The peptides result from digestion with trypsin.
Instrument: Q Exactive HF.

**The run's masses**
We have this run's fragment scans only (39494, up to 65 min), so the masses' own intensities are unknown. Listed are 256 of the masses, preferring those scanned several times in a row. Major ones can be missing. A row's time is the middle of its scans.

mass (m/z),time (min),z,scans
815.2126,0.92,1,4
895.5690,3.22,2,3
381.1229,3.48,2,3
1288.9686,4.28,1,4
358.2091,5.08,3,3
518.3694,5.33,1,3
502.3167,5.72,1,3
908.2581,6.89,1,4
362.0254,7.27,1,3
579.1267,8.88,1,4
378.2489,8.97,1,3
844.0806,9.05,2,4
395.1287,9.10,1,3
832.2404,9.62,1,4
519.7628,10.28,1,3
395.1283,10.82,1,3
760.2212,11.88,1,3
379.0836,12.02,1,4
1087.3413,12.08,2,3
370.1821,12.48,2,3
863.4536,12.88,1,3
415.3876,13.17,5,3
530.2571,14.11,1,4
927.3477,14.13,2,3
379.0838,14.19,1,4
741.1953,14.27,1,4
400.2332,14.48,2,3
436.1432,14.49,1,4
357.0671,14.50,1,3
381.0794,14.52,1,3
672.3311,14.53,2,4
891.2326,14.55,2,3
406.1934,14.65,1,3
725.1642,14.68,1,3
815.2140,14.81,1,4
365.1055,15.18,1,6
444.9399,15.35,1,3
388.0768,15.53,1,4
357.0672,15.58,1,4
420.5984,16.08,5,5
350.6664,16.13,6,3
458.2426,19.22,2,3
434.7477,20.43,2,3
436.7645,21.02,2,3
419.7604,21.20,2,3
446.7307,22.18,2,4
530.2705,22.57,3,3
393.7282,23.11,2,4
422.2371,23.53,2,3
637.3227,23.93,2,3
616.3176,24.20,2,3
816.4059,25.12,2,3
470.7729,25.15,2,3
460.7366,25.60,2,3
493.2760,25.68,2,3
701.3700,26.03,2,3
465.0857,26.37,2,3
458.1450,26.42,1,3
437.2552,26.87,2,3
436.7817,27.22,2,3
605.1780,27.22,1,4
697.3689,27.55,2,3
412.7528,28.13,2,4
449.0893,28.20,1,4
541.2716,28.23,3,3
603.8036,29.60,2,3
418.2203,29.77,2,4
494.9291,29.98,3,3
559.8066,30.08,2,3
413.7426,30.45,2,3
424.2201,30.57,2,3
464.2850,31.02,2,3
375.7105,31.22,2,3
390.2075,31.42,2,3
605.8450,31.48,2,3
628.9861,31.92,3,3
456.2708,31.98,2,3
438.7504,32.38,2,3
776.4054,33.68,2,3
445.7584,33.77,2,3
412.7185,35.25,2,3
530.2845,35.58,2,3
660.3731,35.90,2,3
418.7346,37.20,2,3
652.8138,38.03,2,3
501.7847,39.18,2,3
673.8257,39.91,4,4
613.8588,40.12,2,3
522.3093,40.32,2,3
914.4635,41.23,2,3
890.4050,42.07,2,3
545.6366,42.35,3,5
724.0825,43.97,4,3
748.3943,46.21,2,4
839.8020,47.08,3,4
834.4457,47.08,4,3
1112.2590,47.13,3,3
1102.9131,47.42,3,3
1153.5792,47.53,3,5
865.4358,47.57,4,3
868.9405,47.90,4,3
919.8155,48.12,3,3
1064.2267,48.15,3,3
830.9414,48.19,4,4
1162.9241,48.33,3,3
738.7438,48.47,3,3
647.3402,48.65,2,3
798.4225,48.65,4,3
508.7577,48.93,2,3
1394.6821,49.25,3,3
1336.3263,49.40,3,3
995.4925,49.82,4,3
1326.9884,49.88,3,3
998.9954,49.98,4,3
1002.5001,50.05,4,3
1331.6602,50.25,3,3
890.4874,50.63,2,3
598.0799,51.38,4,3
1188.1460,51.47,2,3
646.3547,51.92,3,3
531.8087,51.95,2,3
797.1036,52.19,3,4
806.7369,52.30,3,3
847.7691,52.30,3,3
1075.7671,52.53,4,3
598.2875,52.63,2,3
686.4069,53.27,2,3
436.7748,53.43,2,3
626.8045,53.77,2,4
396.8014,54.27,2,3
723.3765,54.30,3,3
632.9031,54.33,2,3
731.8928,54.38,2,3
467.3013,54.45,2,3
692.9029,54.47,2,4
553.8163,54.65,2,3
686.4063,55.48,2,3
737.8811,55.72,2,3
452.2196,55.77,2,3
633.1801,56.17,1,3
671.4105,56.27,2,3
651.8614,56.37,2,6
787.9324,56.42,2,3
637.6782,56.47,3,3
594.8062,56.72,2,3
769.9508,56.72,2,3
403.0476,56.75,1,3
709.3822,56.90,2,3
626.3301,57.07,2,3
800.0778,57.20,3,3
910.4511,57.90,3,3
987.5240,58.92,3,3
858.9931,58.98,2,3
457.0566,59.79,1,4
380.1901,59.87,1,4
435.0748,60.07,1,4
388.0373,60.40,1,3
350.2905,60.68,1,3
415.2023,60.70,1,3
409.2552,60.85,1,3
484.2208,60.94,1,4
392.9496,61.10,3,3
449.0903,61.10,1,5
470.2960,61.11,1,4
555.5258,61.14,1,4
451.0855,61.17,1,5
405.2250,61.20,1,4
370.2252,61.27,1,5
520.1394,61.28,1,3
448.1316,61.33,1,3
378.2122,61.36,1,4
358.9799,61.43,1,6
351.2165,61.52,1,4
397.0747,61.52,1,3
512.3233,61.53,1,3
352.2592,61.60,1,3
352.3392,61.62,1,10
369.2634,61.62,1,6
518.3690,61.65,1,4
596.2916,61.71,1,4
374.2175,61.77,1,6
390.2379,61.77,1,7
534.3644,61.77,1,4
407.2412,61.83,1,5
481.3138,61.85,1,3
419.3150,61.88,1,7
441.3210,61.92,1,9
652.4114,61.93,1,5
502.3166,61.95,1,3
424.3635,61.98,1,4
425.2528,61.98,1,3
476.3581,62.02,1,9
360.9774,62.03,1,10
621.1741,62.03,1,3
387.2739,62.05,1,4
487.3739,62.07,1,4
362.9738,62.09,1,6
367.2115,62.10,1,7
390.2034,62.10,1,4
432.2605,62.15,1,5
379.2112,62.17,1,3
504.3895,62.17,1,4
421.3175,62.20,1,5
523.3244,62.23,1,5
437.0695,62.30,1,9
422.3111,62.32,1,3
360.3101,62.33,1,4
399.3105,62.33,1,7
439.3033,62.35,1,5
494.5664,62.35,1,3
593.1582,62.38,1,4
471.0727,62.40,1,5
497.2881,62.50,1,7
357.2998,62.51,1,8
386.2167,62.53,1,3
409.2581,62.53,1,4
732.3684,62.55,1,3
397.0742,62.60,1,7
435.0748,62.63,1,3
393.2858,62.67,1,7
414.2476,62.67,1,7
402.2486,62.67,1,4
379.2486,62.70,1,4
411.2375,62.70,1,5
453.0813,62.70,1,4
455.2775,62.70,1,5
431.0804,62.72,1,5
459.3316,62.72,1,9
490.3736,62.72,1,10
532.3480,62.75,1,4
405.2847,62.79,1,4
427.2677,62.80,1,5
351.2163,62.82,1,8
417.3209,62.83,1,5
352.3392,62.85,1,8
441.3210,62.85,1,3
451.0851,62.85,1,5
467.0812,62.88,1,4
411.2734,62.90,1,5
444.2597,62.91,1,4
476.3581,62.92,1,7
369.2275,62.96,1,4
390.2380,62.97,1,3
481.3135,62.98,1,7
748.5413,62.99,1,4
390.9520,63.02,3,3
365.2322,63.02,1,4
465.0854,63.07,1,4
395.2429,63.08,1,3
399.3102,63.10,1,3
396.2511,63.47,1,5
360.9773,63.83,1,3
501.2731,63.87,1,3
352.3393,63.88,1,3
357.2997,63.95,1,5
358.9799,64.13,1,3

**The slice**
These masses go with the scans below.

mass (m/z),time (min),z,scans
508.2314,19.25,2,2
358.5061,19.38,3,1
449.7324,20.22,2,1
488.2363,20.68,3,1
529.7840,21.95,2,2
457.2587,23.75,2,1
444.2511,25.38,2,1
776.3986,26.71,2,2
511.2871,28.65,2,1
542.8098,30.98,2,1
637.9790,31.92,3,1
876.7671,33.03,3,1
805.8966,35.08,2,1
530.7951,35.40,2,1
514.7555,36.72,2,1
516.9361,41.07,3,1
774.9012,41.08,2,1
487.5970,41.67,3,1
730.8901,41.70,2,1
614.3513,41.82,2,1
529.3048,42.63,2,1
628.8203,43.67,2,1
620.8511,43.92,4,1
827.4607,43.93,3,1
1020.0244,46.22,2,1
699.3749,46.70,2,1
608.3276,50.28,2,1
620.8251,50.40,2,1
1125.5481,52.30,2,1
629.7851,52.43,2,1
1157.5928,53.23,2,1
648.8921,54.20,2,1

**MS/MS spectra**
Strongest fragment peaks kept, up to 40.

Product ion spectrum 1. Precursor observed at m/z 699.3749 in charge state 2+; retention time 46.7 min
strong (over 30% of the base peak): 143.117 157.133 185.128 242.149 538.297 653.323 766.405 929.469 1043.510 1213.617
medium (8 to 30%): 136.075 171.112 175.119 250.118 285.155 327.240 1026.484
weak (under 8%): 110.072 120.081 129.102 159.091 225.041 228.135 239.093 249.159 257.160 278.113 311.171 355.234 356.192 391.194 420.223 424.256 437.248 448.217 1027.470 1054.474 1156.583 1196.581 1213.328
Leading candidate: AIGINYIDTYVR (0.99)
Peak identities: y1 at 175.119, y3 at 437.248, y4 at 538.297, y5 at 653.323, y6 at 766.405, y7 at 929.469, y8 at 1043.510, y10 at 1213.617, b2 at 185.128, b3 at 242.149, b4 at 355.234, y2-NH3 at 257.160, y3-NH3 at 420.223, y8-NH3 at 1026.484, y10-NH3 at 1196.581, a2 at 157.133, a4 at 327.240, int. IG-CO at 143.117, int. IG at 171.112, int. IN at 228.135, int. NY-CO at 250.118, int. NY at 278.113, int. GIN at 285.155, int. INY at 391.194, int. GINY at 448.217, Imm-Y at 136.075

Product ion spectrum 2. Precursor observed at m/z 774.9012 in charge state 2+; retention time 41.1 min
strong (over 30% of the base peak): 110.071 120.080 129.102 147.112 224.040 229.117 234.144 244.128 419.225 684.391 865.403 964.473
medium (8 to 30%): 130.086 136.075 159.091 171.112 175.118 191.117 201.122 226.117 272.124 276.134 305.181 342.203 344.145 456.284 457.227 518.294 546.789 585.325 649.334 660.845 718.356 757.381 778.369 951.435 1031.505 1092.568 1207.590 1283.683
Leading candidate: IDLDKVSEMVNASK (0.99)
Peak identities: y1 at 147.112, y2 at 234.144, y3 at 305.181, y4 at 419.225, y5 at 518.294, y6 at 649.334, y7 at 778.369, y8 at 865.403, y9 at 964.473, y10 at 1092.568, y10 2+ at 546.789, y11 at 1207.590, y12 2+ at 660.845, y13 2+ at 718.356, b2 at 229.117, b3 at 342.203, b4 at 457.227, b5 at 585.325, b6 at 684.391, b9 at 1031.505, y1-H2O at 129.102, y1-NH3 at 130.086, a2 at 201.122, int. DK at 244.128, int. DLD at 344.145, int. LDKV at 456.284

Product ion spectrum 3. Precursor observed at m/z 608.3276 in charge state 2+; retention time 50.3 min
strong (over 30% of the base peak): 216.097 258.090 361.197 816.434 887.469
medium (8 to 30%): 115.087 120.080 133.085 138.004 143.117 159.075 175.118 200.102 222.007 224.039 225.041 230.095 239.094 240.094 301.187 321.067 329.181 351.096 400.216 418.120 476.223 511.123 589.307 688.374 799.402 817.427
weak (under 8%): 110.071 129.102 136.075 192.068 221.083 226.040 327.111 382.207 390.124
Leading candidate: TGGLAQVLDWR (0.99)
Peak identities: y1 at 175.118, y2 at 361.197, y3 at 476.223, y4 at 589.307, y5 at 688.374, y6 at 816.434, y7 at 887.469, b2 at 159.075, b3 at 216.097, b4 at 329.181, b5 at 400.216, y6-NH3 at 799.402, b5-H2O at 382.207, a4 at 301.187, int. AQ at 200.102

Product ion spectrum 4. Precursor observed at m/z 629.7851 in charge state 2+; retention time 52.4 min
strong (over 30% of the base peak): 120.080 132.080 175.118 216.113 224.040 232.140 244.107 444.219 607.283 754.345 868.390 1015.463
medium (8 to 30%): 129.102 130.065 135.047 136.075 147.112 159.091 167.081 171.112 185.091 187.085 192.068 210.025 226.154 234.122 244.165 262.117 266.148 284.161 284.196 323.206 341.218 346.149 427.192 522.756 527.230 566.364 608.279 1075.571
Leading candidate: GWFNFYPDGR (0.99)
Peak identities: y1 at 175.118, y2 at 232.140, y4 at 444.219, y5 at 607.283, y6 at 754.345, y7 at 868.390, y8 at 1015.463, b2 at 244.107, y4-NH3 at 427.192, a2 at 216.113, int. FN-CO at 234.122, int. FN at 262.117, Imm-F at 120.080, Imm-Y at 136.075, Imm-W at 159.091

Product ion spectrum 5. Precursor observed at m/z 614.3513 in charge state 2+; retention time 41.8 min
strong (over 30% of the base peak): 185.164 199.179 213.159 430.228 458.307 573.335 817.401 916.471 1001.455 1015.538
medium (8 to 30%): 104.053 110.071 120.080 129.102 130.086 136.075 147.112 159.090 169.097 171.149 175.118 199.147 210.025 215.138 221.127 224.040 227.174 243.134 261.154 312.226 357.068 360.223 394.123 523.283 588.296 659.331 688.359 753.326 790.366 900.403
Leading candidate: VLVVEDN(deam)GLLR (0.99)
Peak identities: y1 at 175.118, y4 at 458.307, y5 at 573.335, y6 at 688.359, y7 at 817.401, y8 at 916.471, y9 at 1015.538, b2 at 213.159, b3 at 312.226, a2 at 185.164, int. LL-CO at 199.179, int. LL at 227.174

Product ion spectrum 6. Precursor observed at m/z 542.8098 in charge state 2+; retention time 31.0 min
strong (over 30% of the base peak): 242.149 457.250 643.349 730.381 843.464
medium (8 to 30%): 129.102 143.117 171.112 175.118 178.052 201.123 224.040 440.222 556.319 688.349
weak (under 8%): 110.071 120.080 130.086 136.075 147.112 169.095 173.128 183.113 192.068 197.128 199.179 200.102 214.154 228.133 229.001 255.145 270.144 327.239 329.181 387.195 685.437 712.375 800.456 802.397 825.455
Leading candidate: AGILSSVPANR (0.99)
Peak identities: y1 at 175.118, y4 at 457.250, y5 at 556.319, y6 at 643.349, y7 at 730.381, y8 at 843.464, b3 at 242.149, y4-NH3 at 440.222, y7-H2O at 712.375, y8-H2O at 825.455, a3 at 214.154, int. GI-CO at 143.117, int. PA at 169.095, int. GI at 171.112, int. LS-CO at 173.128, int. LS-H2O at 183.113, int. VP at 197.128, int. LS at 201.123

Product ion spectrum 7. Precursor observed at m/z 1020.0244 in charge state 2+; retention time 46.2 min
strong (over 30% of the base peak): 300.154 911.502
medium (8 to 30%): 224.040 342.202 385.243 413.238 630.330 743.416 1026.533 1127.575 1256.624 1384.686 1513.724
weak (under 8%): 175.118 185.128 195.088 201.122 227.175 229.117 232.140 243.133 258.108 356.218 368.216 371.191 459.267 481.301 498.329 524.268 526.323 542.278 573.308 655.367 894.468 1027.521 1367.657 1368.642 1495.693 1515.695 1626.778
Leading candidate: LADLLEQETDPALGNGGLGR (0.99)
Peak identities: y1 at 175.118, y2 at 232.140, y5 at 459.267, y6 at 573.308, y7 at 630.330, y8 at 743.416, y10 at 911.502, y11 at 1026.533, y12 at 1127.575, y13 at 1256.624, y14 at 1384.686, y15 at 1513.724, b2 at 185.128, b3 at 300.154, b4 at 413.238, b5 at 526.323, b6 at 655.367, y14-NH3 at 1367.657, y15-H2O at 1495.693, a4 at 385.243, a5 at 498.329, int. DL-CO at 201.122, int. LL at 227.175, int. DL at 229.117, int. LE at 243.133, int. EQ at 258.108, int. DLL at 342.202, int. LLE at 356.218, int. LEQ at 371.191

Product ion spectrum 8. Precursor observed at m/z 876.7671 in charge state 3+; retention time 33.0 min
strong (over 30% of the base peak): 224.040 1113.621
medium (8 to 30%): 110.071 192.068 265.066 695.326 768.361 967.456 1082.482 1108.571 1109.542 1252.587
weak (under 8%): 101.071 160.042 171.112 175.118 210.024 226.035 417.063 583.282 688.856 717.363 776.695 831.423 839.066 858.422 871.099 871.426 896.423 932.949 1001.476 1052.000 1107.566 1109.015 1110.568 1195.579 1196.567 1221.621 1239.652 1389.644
Leading candidate: LGLQNTHFQTVHGLDAQGQYSSAR (0.99)
Peak identities: y1 at 175.118, y5 at 583.282, y7 at 768.361, y8 at 896.423, y9 at 967.456, y10 at 1082.482, y12 at 1252.587, y13 at 1389.644, y13 2+ at 695.326, y17 2+ at 932.949, y18 2+ at 1001.476, y19 2+ at 1052.000, y20 2+ at 1109.015, y23 3+ at 839.066, b2 at 171.112, b11 at 1239.652, b12 2+ at 688.856, b13 2+ at 717.363, b15 2+ at 831.423, b16-NH3 2+ at 858.422, Imm-Q at 101.071, Imm-H at 110.071

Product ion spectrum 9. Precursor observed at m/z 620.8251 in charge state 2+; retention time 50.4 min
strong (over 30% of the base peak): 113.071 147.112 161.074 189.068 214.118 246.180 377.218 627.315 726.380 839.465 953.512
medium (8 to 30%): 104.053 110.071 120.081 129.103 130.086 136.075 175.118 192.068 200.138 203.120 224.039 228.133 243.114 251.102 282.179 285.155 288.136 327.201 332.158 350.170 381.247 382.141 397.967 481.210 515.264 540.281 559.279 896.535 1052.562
Leading candidate: GMVNLVSYMVK (0.99)
Peak identities: y1 at 147.112, y2 at 246.180, y3 at 377.218, y4 at 540.281, y5 at 627.315, y6 at 726.380, y7 at 839.465, y8 at 953.512, y9 at 1052.562, b2 at 189.068, b3 at 288.136, b5 at 515.264, y1-H2O at 129.103, y1-NH3 at 130.086, a2 at 161.074, int. NL-CO at 200.138, int. VN at 214.118, int. NL at 228.133, int. SY at 251.102, int. VNL at 327.201, int. VSY-H2O at 332.158, int. VSY at 350.170, int. SYM at 382.141, int. VSYM at 481.210, Imm-M at 104.053, Imm-Y at 136.075

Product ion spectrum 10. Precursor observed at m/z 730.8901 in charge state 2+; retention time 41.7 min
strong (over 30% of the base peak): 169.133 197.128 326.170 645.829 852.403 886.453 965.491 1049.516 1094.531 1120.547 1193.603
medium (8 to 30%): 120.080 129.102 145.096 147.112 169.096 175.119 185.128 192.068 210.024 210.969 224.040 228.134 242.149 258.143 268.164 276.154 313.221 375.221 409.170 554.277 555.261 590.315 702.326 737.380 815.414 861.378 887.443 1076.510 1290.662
Leading candidate: LAGVAYALFGHGER (0.90)
Peak identities: y1 at 175.119, y5 at 555.261, y6 at 702.326, y7 at 815.414, y8 at 886.453, y9 at 1049.516, y10 at 1120.547, b2 at 185.128, b3 at 242.149, int. AGV at 228.134, Imm-F at 120.080
Probably mixed in: ATPVELDFSQVEK [z=2] - y1 at 147.112, y2 at 276.154, y3 at 375.221, y5 at 590.315, y6 at 737.380, y7 at 852.403, y8 at 965.491, y9 at 1094.531, y10 at 1193.603, y11 at 1290.662

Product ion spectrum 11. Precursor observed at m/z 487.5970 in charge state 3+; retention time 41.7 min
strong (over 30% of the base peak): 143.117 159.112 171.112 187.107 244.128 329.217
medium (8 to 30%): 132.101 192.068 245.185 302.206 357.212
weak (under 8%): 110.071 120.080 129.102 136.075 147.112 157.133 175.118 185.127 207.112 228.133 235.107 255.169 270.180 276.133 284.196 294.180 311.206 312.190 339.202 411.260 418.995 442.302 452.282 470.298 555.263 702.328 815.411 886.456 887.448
Same neutral mass as scan 10, in a different charge state and at about the same time. Recurring here: that scan's b2, y1, y5, y6, y7 and y8.
Leading candidate: LAGVAYALFGHGER (0.90)
Peak identities: y1 at 175.118, y5 at 555.263, y6 at 702.328, y7 at 815.411, y8 at 886.456, b2 at 185.127, a2 at 157.133, Imm-H at 110.071, Imm-F at 120.080, Imm-Y at 136.075

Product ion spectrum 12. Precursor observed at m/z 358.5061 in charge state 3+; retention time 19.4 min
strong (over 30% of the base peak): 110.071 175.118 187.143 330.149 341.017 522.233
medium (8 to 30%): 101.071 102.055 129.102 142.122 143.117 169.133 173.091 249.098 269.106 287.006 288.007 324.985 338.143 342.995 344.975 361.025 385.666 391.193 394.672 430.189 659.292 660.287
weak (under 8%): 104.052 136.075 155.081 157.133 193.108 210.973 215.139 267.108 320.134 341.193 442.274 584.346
Leading candidate: TIAEHMTDR (0.99)
Peak identities: y1 at 175.118, y3 at 391.193, y4 at 522.233, y5 at 659.292, y5 2+ at 330.149, y6 2+ at 394.672, y7 2+ at 430.189, b2 at 215.139, y6-H2O 2+ at 385.666, a2 at 187.143, int. EH-H2O at 249.098, int. EH at 267.108, int. HM at 269.106, int. AEH-H2O at 320.134, int. AEH at 338.143, Imm-E at 102.055, Imm-M at 104.052, Imm-H at 110.071

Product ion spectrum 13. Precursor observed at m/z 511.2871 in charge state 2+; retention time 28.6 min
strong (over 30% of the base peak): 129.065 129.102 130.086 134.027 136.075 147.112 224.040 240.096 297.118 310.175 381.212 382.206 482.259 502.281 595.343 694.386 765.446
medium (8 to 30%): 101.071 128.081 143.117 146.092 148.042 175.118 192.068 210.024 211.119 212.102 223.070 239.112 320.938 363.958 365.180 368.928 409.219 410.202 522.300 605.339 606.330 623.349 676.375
Leading candidate: QQGLITAYK (0.99)
Peak identities: y1 at 147.112, y2 at 310.175, y3 at 381.212, y4 at 482.259, y5 at 595.343, y7 at 765.446, y1-H2O at 129.102, y1-NH3 at 130.086, b2-H2O at 239.112, b2-NH3 at 240.096, b3-NH3 at 297.118, b4-H2O at 409.219, b4-NH3 at 410.202, b5-H2O at 522.300, b6-H2O at 623.349, b7-H2O at 694.386, a1 at 101.071, precursor-H2O 2+ at 502.281, Imm-Y at 136.075

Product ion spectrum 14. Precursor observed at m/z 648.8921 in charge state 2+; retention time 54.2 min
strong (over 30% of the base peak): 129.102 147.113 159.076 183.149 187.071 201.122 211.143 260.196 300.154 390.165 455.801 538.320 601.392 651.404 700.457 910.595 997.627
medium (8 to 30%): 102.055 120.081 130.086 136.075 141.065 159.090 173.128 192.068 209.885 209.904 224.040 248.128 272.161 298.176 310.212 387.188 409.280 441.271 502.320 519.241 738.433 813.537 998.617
Leading candidate: GELSPLVVELIK (0.99)
Peak identities: y1 at 147.113, y2 at 260.196, y4 at 502.320, y5 at 601.392, y6 at 700.457, y7 at 813.537, y8 at 910.595, y8 2+ at 455.801, y9 at 997.627, b2 at 187.071, b3 at 300.154, b4 at 387.188, y1-H2O at 129.102, y1-NH3 at 130.086, a2 at 159.076, a3 at 272.161, int. LS-CO at 173.128, int. PL-CO at 183.149, int. LS at 201.122, int. PL at 211.143, int. LSP at 298.176, int. PLV at 310.212, int. PLVV at 409.280, int. LVVE at 441.271, int. PLVVE at 538.320, int. PLVVEL at 651.404, Imm-E at 102.055

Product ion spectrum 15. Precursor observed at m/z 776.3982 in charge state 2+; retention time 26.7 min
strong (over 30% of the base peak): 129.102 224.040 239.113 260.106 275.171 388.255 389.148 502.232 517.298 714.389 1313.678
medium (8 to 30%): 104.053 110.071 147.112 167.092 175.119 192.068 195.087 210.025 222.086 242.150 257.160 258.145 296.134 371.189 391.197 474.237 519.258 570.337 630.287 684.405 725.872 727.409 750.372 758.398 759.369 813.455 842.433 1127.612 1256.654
Leading candidate: THGEGGSLVGSPLQGR (0.99)
Peak identities: y1 at 175.119, y5 at 570.337, y7 at 714.389, y8 at 813.455, y12 at 1127.612, y13 at 1256.654, y14 at 1313.678, y15 2+ at 725.872, b2 at 239.113, b3 at 296.134, int. GSL at 258.145, Imm-H at 110.071

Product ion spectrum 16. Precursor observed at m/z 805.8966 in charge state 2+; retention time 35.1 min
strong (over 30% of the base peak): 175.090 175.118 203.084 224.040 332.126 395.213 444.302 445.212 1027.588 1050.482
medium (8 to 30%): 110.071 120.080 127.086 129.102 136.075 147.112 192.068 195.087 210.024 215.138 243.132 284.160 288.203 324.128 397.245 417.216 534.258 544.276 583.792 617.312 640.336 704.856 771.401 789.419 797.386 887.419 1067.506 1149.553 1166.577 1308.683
Leading candidate: AMEIVYDETDLRR (0.99)
Peak identities: y1 at 175.118, y3 at 444.302, y6 at 789.419, y6 2+ at 395.213, y8 at 1067.506, y8 2+ at 534.258, y9 at 1166.577, y9 2+ at 583.792, y10 2+ at 640.336, y11 2+ at 704.856, b2 at 203.084, b3 at 332.126, b4 at 445.212, b5 at 544.276, y6-H2O at 771.401, y7-NH3 at 887.419, y8-NH3 at 1050.482, y9-NH3 at 1149.553, a2 at 175.090, a4 at 417.216, precursor-NH3 2+ at 797.386, int. EI-CO at 215.138, int. EI at 243.132, Imm-Y at 136.075

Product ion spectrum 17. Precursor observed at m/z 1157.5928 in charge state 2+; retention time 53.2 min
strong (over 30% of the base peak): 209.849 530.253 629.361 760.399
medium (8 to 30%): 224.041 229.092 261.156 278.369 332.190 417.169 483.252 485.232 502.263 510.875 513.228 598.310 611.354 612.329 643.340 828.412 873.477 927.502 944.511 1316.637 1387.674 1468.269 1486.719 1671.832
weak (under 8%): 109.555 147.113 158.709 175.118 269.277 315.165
Leading candidate: STNNIINAVAADDAAIMPSIANK (0.99)
Peak identities: y1 at 147.113, y2 at 261.156, y3 at 332.190, y6 at 629.361, y7 at 760.399, y8 at 873.477, y9 at 944.511, y13 at 1316.637, y14 at 1387.674, y15 at 1486.719, y17 at 1671.832, b4 at 417.169, b5 at 530.253, b6 at 643.340, b8 at 828.412, b9 at 927.502, y3-NH3 at 315.165, y6-H2O at 611.354, y6-NH3 at 612.329, b5-NH3 at 513.228, int. NN at 229.092, int. PSIAN at 483.252

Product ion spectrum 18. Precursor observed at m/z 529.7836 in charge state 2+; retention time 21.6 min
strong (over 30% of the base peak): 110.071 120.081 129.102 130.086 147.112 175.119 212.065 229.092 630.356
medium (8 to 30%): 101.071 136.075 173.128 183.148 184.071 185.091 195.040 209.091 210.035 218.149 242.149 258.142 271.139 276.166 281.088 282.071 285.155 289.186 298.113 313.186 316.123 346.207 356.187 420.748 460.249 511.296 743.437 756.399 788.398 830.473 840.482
Leading candidate: NNSIGLNAQK (0.99)
Peak identities: y1 at 147.112, y3 at 346.207, y4 at 460.249, y6 at 630.356, y7 at 743.437, y8 at 830.473, b2 at 229.092, b3 at 316.123, y1-H2O at 129.102, y1-NH3 at 130.086, y2-NH3 at 258.142, b2-NH3 at 212.065, b3-H2O at 298.113, int. GLN at 285.155, Imm-Q at 101.071

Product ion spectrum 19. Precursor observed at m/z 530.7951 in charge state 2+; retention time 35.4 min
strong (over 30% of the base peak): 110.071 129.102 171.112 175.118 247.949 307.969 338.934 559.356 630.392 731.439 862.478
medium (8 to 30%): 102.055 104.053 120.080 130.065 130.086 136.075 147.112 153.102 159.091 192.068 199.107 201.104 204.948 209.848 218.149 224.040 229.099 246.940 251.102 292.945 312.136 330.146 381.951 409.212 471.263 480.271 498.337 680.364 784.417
Leading candidate: TPMTASLLAR (0.99)
Peak identities: y1 at 175.118, y5 at 559.356, y6 at 630.392, y7 at 731.439, y8 at 862.478, y9 2+ at 480.271, b2 at 199.107, b3 at 330.146, y9-H2O 2+ at 471.263, b3-H2O at 312.136, a2 at 171.112, Imm-M at 104.053

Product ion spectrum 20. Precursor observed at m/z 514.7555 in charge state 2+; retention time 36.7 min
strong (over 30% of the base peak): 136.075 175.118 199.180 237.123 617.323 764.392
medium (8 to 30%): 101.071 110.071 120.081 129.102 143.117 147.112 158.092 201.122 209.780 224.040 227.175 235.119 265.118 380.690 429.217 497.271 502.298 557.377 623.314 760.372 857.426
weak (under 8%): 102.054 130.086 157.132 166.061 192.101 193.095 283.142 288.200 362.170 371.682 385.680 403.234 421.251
Leading candidate: TYFDVVER (0.99)
Peak identities: y1 at 175.118, y3 at 403.234, y4 at 502.298, y5 at 617.323, y6 at 764.392, b2 at 265.118, y1-NH3 at 158.092, a2 at 237.123, int. FDV at 362.170, Imm-E at 102.054, Imm-F at 120.081, Imm-Y at 136.075

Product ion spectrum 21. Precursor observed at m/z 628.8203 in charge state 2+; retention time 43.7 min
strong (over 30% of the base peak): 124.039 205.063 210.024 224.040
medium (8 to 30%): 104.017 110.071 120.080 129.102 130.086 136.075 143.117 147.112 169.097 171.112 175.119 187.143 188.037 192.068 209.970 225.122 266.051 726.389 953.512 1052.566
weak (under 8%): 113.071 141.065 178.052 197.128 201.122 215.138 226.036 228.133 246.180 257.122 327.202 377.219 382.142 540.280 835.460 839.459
Against scan 9, this peptide measures about 15.99 Da heavier. Shared peaks include scan 9's y1, y2, y3, y4, y6, y7, y8 and y9. Moved by the same mass: scan 9's b2 to 205.063.
Leading candidate: GM(ox)VNLVSYMVK (0.99)
Peak identities: y1 at 147.112, y2 at 246.180, y3 at 377.219, y4 at 540.280, y6 at 726.389, y7 at 839.459, y8 at 953.512, y9 at 1052.566, b2 at 205.063, y1-H2O at 129.102, y1-NH3 at 130.086, b2-CH4SO at 141.065, int. VNL at 327.202, int. SYM at 382.142, Imm-Y at 136.075

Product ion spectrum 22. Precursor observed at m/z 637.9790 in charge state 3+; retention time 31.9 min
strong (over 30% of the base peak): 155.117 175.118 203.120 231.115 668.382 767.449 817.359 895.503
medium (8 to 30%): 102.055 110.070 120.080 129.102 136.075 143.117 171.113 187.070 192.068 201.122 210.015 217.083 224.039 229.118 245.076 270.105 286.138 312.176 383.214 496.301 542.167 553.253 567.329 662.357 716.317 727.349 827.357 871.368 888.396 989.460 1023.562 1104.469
Leading candidate: VMVEGEDEQQVTALAHR (0.99)
Peak identities: y1 at 175.118, y2 at 312.176, y3 at 383.214, y4 at 496.301, y5 at 567.329, y6 at 668.382, y7 at 767.449, y8 at 895.503, y9 at 1023.562, y13 2+ at 727.349, b2 at 231.115, a2 at 203.120, int. EG at 187.070, int. VT at 201.122, int. ED-CO at 217.083, int. VE at 229.118, int. ED at 245.076, int. VEG at 286.138, Imm-E at 102.055, Imm-H at 110.070

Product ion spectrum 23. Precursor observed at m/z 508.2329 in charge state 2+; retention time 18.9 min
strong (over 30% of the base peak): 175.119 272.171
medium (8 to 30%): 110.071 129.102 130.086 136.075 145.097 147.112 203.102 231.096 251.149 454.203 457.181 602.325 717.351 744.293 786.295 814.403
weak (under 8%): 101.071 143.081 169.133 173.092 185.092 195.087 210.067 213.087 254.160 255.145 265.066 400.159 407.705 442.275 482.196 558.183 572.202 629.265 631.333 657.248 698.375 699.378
Leading candidate: TADGHFDPR (0.99)
Peak identities: y1 at 175.119, y2 at 272.171, b2 at 173.092, b5 at 482.196, b6 at 629.265, b7 at 744.293, y2-H2O at 254.160, y2-NH3 at 255.145, a2 at 145.097, a5 at 454.203, int. DP-CO at 185.092, int. GH at 195.087, int. DP at 213.087, int. HFD at 400.159, int. DGHF at 457.181, Imm-H at 110.071

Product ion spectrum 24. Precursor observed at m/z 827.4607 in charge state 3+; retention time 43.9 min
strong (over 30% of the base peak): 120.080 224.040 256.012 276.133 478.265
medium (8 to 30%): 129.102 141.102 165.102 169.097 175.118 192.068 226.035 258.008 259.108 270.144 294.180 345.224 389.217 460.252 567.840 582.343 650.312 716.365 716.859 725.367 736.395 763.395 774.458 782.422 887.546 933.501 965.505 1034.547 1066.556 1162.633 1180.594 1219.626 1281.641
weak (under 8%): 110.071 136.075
Leading candidate: FQLAGHKPVALVGGATGLIGDPSFK (0.99)
Peak identities: y2 at 294.180, y4 at 478.265, y6 at 650.312, y7 at 763.395, y9 at 933.501, y10 at 1034.547, y13 at 1219.626, b2 at 276.133, b3 at 389.217, b4 at 460.252, b7 at 782.422, y1-H2O at 129.102, b2-NH3 at 259.108, Imm-H at 110.071, Imm-F at 120.080
Probably mixed in: GFPATNTTQYLDGLR [z=2] - y1 at 175.118, y3 at 345.224, y6 at 736.395, y8 at 965.505, y9 at 1066.556, y10 at 1180.594, y11 at 1281.641

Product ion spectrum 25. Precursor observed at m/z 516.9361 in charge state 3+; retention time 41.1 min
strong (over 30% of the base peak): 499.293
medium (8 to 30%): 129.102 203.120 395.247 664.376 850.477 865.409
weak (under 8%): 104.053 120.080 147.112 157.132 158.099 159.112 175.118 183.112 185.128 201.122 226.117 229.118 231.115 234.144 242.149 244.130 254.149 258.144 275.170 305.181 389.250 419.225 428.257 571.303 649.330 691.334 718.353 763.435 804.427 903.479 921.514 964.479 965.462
The same neutral mass as scan 2, in a different charge state and at about the same time. The peaks in common include that scan's y1, y2, y3, y4, y6, y8, y9 and y13 2+.
Leading candidate: IDLDKVSEMVNASK (0.99)
Peak identities: y1 at 147.112, y2 at 234.144, y3 at 305.181, y4 at 419.225, y6 at 649.330, y8 at 865.409, y9 at 964.479, y13 2+ at 718.353, b2 at 229.118, y1-H2O at 129.102, a2 at 201.122, Imm-M at 104.053

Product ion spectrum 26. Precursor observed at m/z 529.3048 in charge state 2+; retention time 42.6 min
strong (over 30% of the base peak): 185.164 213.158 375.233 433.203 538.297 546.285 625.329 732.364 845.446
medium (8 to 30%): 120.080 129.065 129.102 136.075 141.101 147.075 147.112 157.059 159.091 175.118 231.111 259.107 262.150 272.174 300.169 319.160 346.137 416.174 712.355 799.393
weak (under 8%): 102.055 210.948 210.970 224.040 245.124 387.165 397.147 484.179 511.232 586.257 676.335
Leading candidate: LVIWINGDK (0.99)
Peak identities: y1 at 147.112, y3 at 319.160, y4 at 433.203, y5 at 546.285, y6 at 732.364, y7 at 845.446, b2 at 213.158, y1-H2O at 129.102, y4-NH3 at 416.174, a2 at 185.164, int. IW-CO at 272.174, int. IW at 300.169, Imm-W at 159.091

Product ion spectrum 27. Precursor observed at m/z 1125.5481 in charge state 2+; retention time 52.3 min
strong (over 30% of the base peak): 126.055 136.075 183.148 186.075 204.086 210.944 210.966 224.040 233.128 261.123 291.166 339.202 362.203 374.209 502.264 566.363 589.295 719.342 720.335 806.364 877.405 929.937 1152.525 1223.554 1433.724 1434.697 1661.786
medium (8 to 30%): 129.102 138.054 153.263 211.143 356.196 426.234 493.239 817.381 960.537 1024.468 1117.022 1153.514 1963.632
Leading candidate: YPLQSPMPLAGAFASPEMASGK (0.99)
Peak identities: y3 at 291.166, y4 at 362.203, y5 at 493.239, y7 at 719.342, y8 at 806.364, y9 at 877.405, y10 at 1024.468, y12 at 1152.525, y13 at 1223.554, y15 at 1433.724, y17 at 1661.786, b2 at 261.123, b3 at 374.209, b4 at 502.264, b5 at 589.295, b7 at 817.381, y1-H2O at 129.102, y19-H2O 2+ at 929.937, b3-H2O at 356.196, a2 at 233.128, precursor-NH3 2+ at 1117.022, int. PL-CO at 183.148, int. PL at 211.143, int. PLQ at 339.202, int. PLQS at 426.234, Imm-Y at 136.075

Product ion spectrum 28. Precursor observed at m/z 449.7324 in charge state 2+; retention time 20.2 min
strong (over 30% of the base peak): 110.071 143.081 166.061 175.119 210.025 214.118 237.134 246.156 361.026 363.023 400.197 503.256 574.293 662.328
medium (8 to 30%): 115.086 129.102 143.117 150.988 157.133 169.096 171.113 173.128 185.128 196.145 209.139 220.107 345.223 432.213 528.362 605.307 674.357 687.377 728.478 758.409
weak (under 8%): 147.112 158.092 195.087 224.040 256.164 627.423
Leading candidate: VHGMEGLR (0.99)
Peak identities: y1 at 175.119, y3 at 345.223, y5 at 605.307, y6 at 662.328, y7 2+ at 400.197, b2 at 237.134, y1-NH3 at 158.092, a2 at 209.139, Imm-H at 110.071

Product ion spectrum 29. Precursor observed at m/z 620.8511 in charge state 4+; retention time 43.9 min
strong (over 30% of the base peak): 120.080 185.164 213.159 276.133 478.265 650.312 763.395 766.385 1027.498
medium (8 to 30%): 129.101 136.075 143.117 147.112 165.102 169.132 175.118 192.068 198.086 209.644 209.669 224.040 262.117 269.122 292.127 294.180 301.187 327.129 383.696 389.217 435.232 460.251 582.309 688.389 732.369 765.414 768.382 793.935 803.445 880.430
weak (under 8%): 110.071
Same neutral mass as scan 24, in a different charge state and at about the same time. Shared peaks include that scan's b2, b3, b4, y2, y4, y6 and y7.
Leading candidate: FQLAGHKPVALVGGATGLIGDPSFK (0.90)
Peak identities: y1 at 147.112, y2 at 294.180, y4 at 478.265, y6 at 650.312, y7 at 763.395, b2 at 276.133, b3 at 389.217, b4 at 460.251, b14 2+ at 688.389, y1-H2O at 129.101, b17-H2O 2+ at 793.935, Imm-H at 110.071, Imm-F at 120.080
Probably mixed in: VIFNPSFPYR [z=2] - y1 at 175.118, b2 at 213.159, y3 at 435.232, y6 at 766.385, y7 at 880.430, y8 at 1027.498

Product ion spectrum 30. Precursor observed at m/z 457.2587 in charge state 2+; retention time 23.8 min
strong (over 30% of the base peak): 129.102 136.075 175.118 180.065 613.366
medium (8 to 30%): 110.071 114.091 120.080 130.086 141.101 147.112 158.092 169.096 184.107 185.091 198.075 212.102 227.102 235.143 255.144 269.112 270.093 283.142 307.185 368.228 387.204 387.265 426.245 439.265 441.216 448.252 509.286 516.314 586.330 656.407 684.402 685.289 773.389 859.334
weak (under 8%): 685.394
Leading candidate: QTAPEVLR (0.99)
Peak identities: y1 at 175.118, y3 at 387.265, y4 at 516.314, y5 at 613.366, y5 2+ at 307.185, y6 at 684.402, y1-NH3 at 158.092, b2-H2O at 212.102, b3-H2O at 283.142, precursor-H2O 2+ at 448.252

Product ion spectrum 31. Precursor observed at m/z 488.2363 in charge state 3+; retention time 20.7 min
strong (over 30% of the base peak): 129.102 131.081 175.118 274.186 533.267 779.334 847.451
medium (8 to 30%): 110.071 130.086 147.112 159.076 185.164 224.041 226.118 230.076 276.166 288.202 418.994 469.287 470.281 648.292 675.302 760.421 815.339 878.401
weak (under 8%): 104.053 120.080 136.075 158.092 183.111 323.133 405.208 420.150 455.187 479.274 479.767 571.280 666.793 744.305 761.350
Leading candidate: INDNKVMDGAETR (0.99)
Peak identities: y1 at 175.118, y2 at 276.166, y3 at 405.208, y5 at 533.267, y6 at 648.292, y7 at 779.334, y8 at 878.401, y12 2+ at 675.302, y1-NH3 at 158.092, y12-NH3 2+ at 666.793, Imm-M at 104.053

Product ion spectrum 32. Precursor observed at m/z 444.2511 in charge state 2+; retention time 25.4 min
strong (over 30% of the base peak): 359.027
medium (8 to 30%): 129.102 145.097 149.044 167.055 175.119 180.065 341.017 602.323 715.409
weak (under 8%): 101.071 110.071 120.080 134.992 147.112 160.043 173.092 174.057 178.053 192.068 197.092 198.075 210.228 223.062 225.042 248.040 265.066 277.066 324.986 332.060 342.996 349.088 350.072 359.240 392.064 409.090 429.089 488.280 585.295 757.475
Leading candidate: TAINEALR (0.99)
Peak identities: y1 at 175.119, y3 at 359.240, y4 at 488.280, y5 at 602.323, y6 at 715.409, b2 at 173.092, y5-NH3 at 585.295, a2 at 145.097

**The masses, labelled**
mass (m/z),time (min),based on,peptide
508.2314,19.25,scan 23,TADGHFDPR
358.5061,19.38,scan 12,TIAEHMTDR
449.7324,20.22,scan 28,VHGMEGLR
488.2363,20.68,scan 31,INDNKVMDGAETR
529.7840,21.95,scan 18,NNSIGLNAQK
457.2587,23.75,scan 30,QTAPEVLR
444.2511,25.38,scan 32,TAINEALR
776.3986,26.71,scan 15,THGEGGSLVGSPLQGR
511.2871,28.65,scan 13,QQGLITAYK
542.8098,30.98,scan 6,AGILSSVPANR
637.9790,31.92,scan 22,VMVEGEDEQQVTALAHR
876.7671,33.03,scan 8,LGLQNTHFQTVHGLDAQGQYSSAR
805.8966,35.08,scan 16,AMEIVYDETDLRR
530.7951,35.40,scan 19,TPMTASLLAR
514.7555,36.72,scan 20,TYFDVVER
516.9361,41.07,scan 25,IDLDKVSEMVNASK
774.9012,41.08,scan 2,IDLDKVSEMVNASK
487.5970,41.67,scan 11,LAGVAYALFGHGER
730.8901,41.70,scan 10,LAGVAYALFGHGER
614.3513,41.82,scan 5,VLVVEDN(deam)GLLR
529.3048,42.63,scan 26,LVIWINGDK
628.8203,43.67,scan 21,GM(ox)VNLVSYMVK
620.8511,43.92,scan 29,FQLAGHKPVALVGGATGLIGDPSFK
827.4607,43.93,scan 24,FQLAGHKPVALVGGATGLIGDPSFK
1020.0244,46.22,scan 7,LADLLEQETDPALGNGGLGR
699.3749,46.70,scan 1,AIGINYIDTYVR
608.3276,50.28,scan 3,TGGLAQVLDWR
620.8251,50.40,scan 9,GMVNLVSYMVK
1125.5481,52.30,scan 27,YPLQSPMPLAGAFASPEMASGK
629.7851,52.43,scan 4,GWFNFYPDGR
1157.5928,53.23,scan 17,STNNIINAVAADDAAIMPSIANK
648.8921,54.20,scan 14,GELSPLVVELIK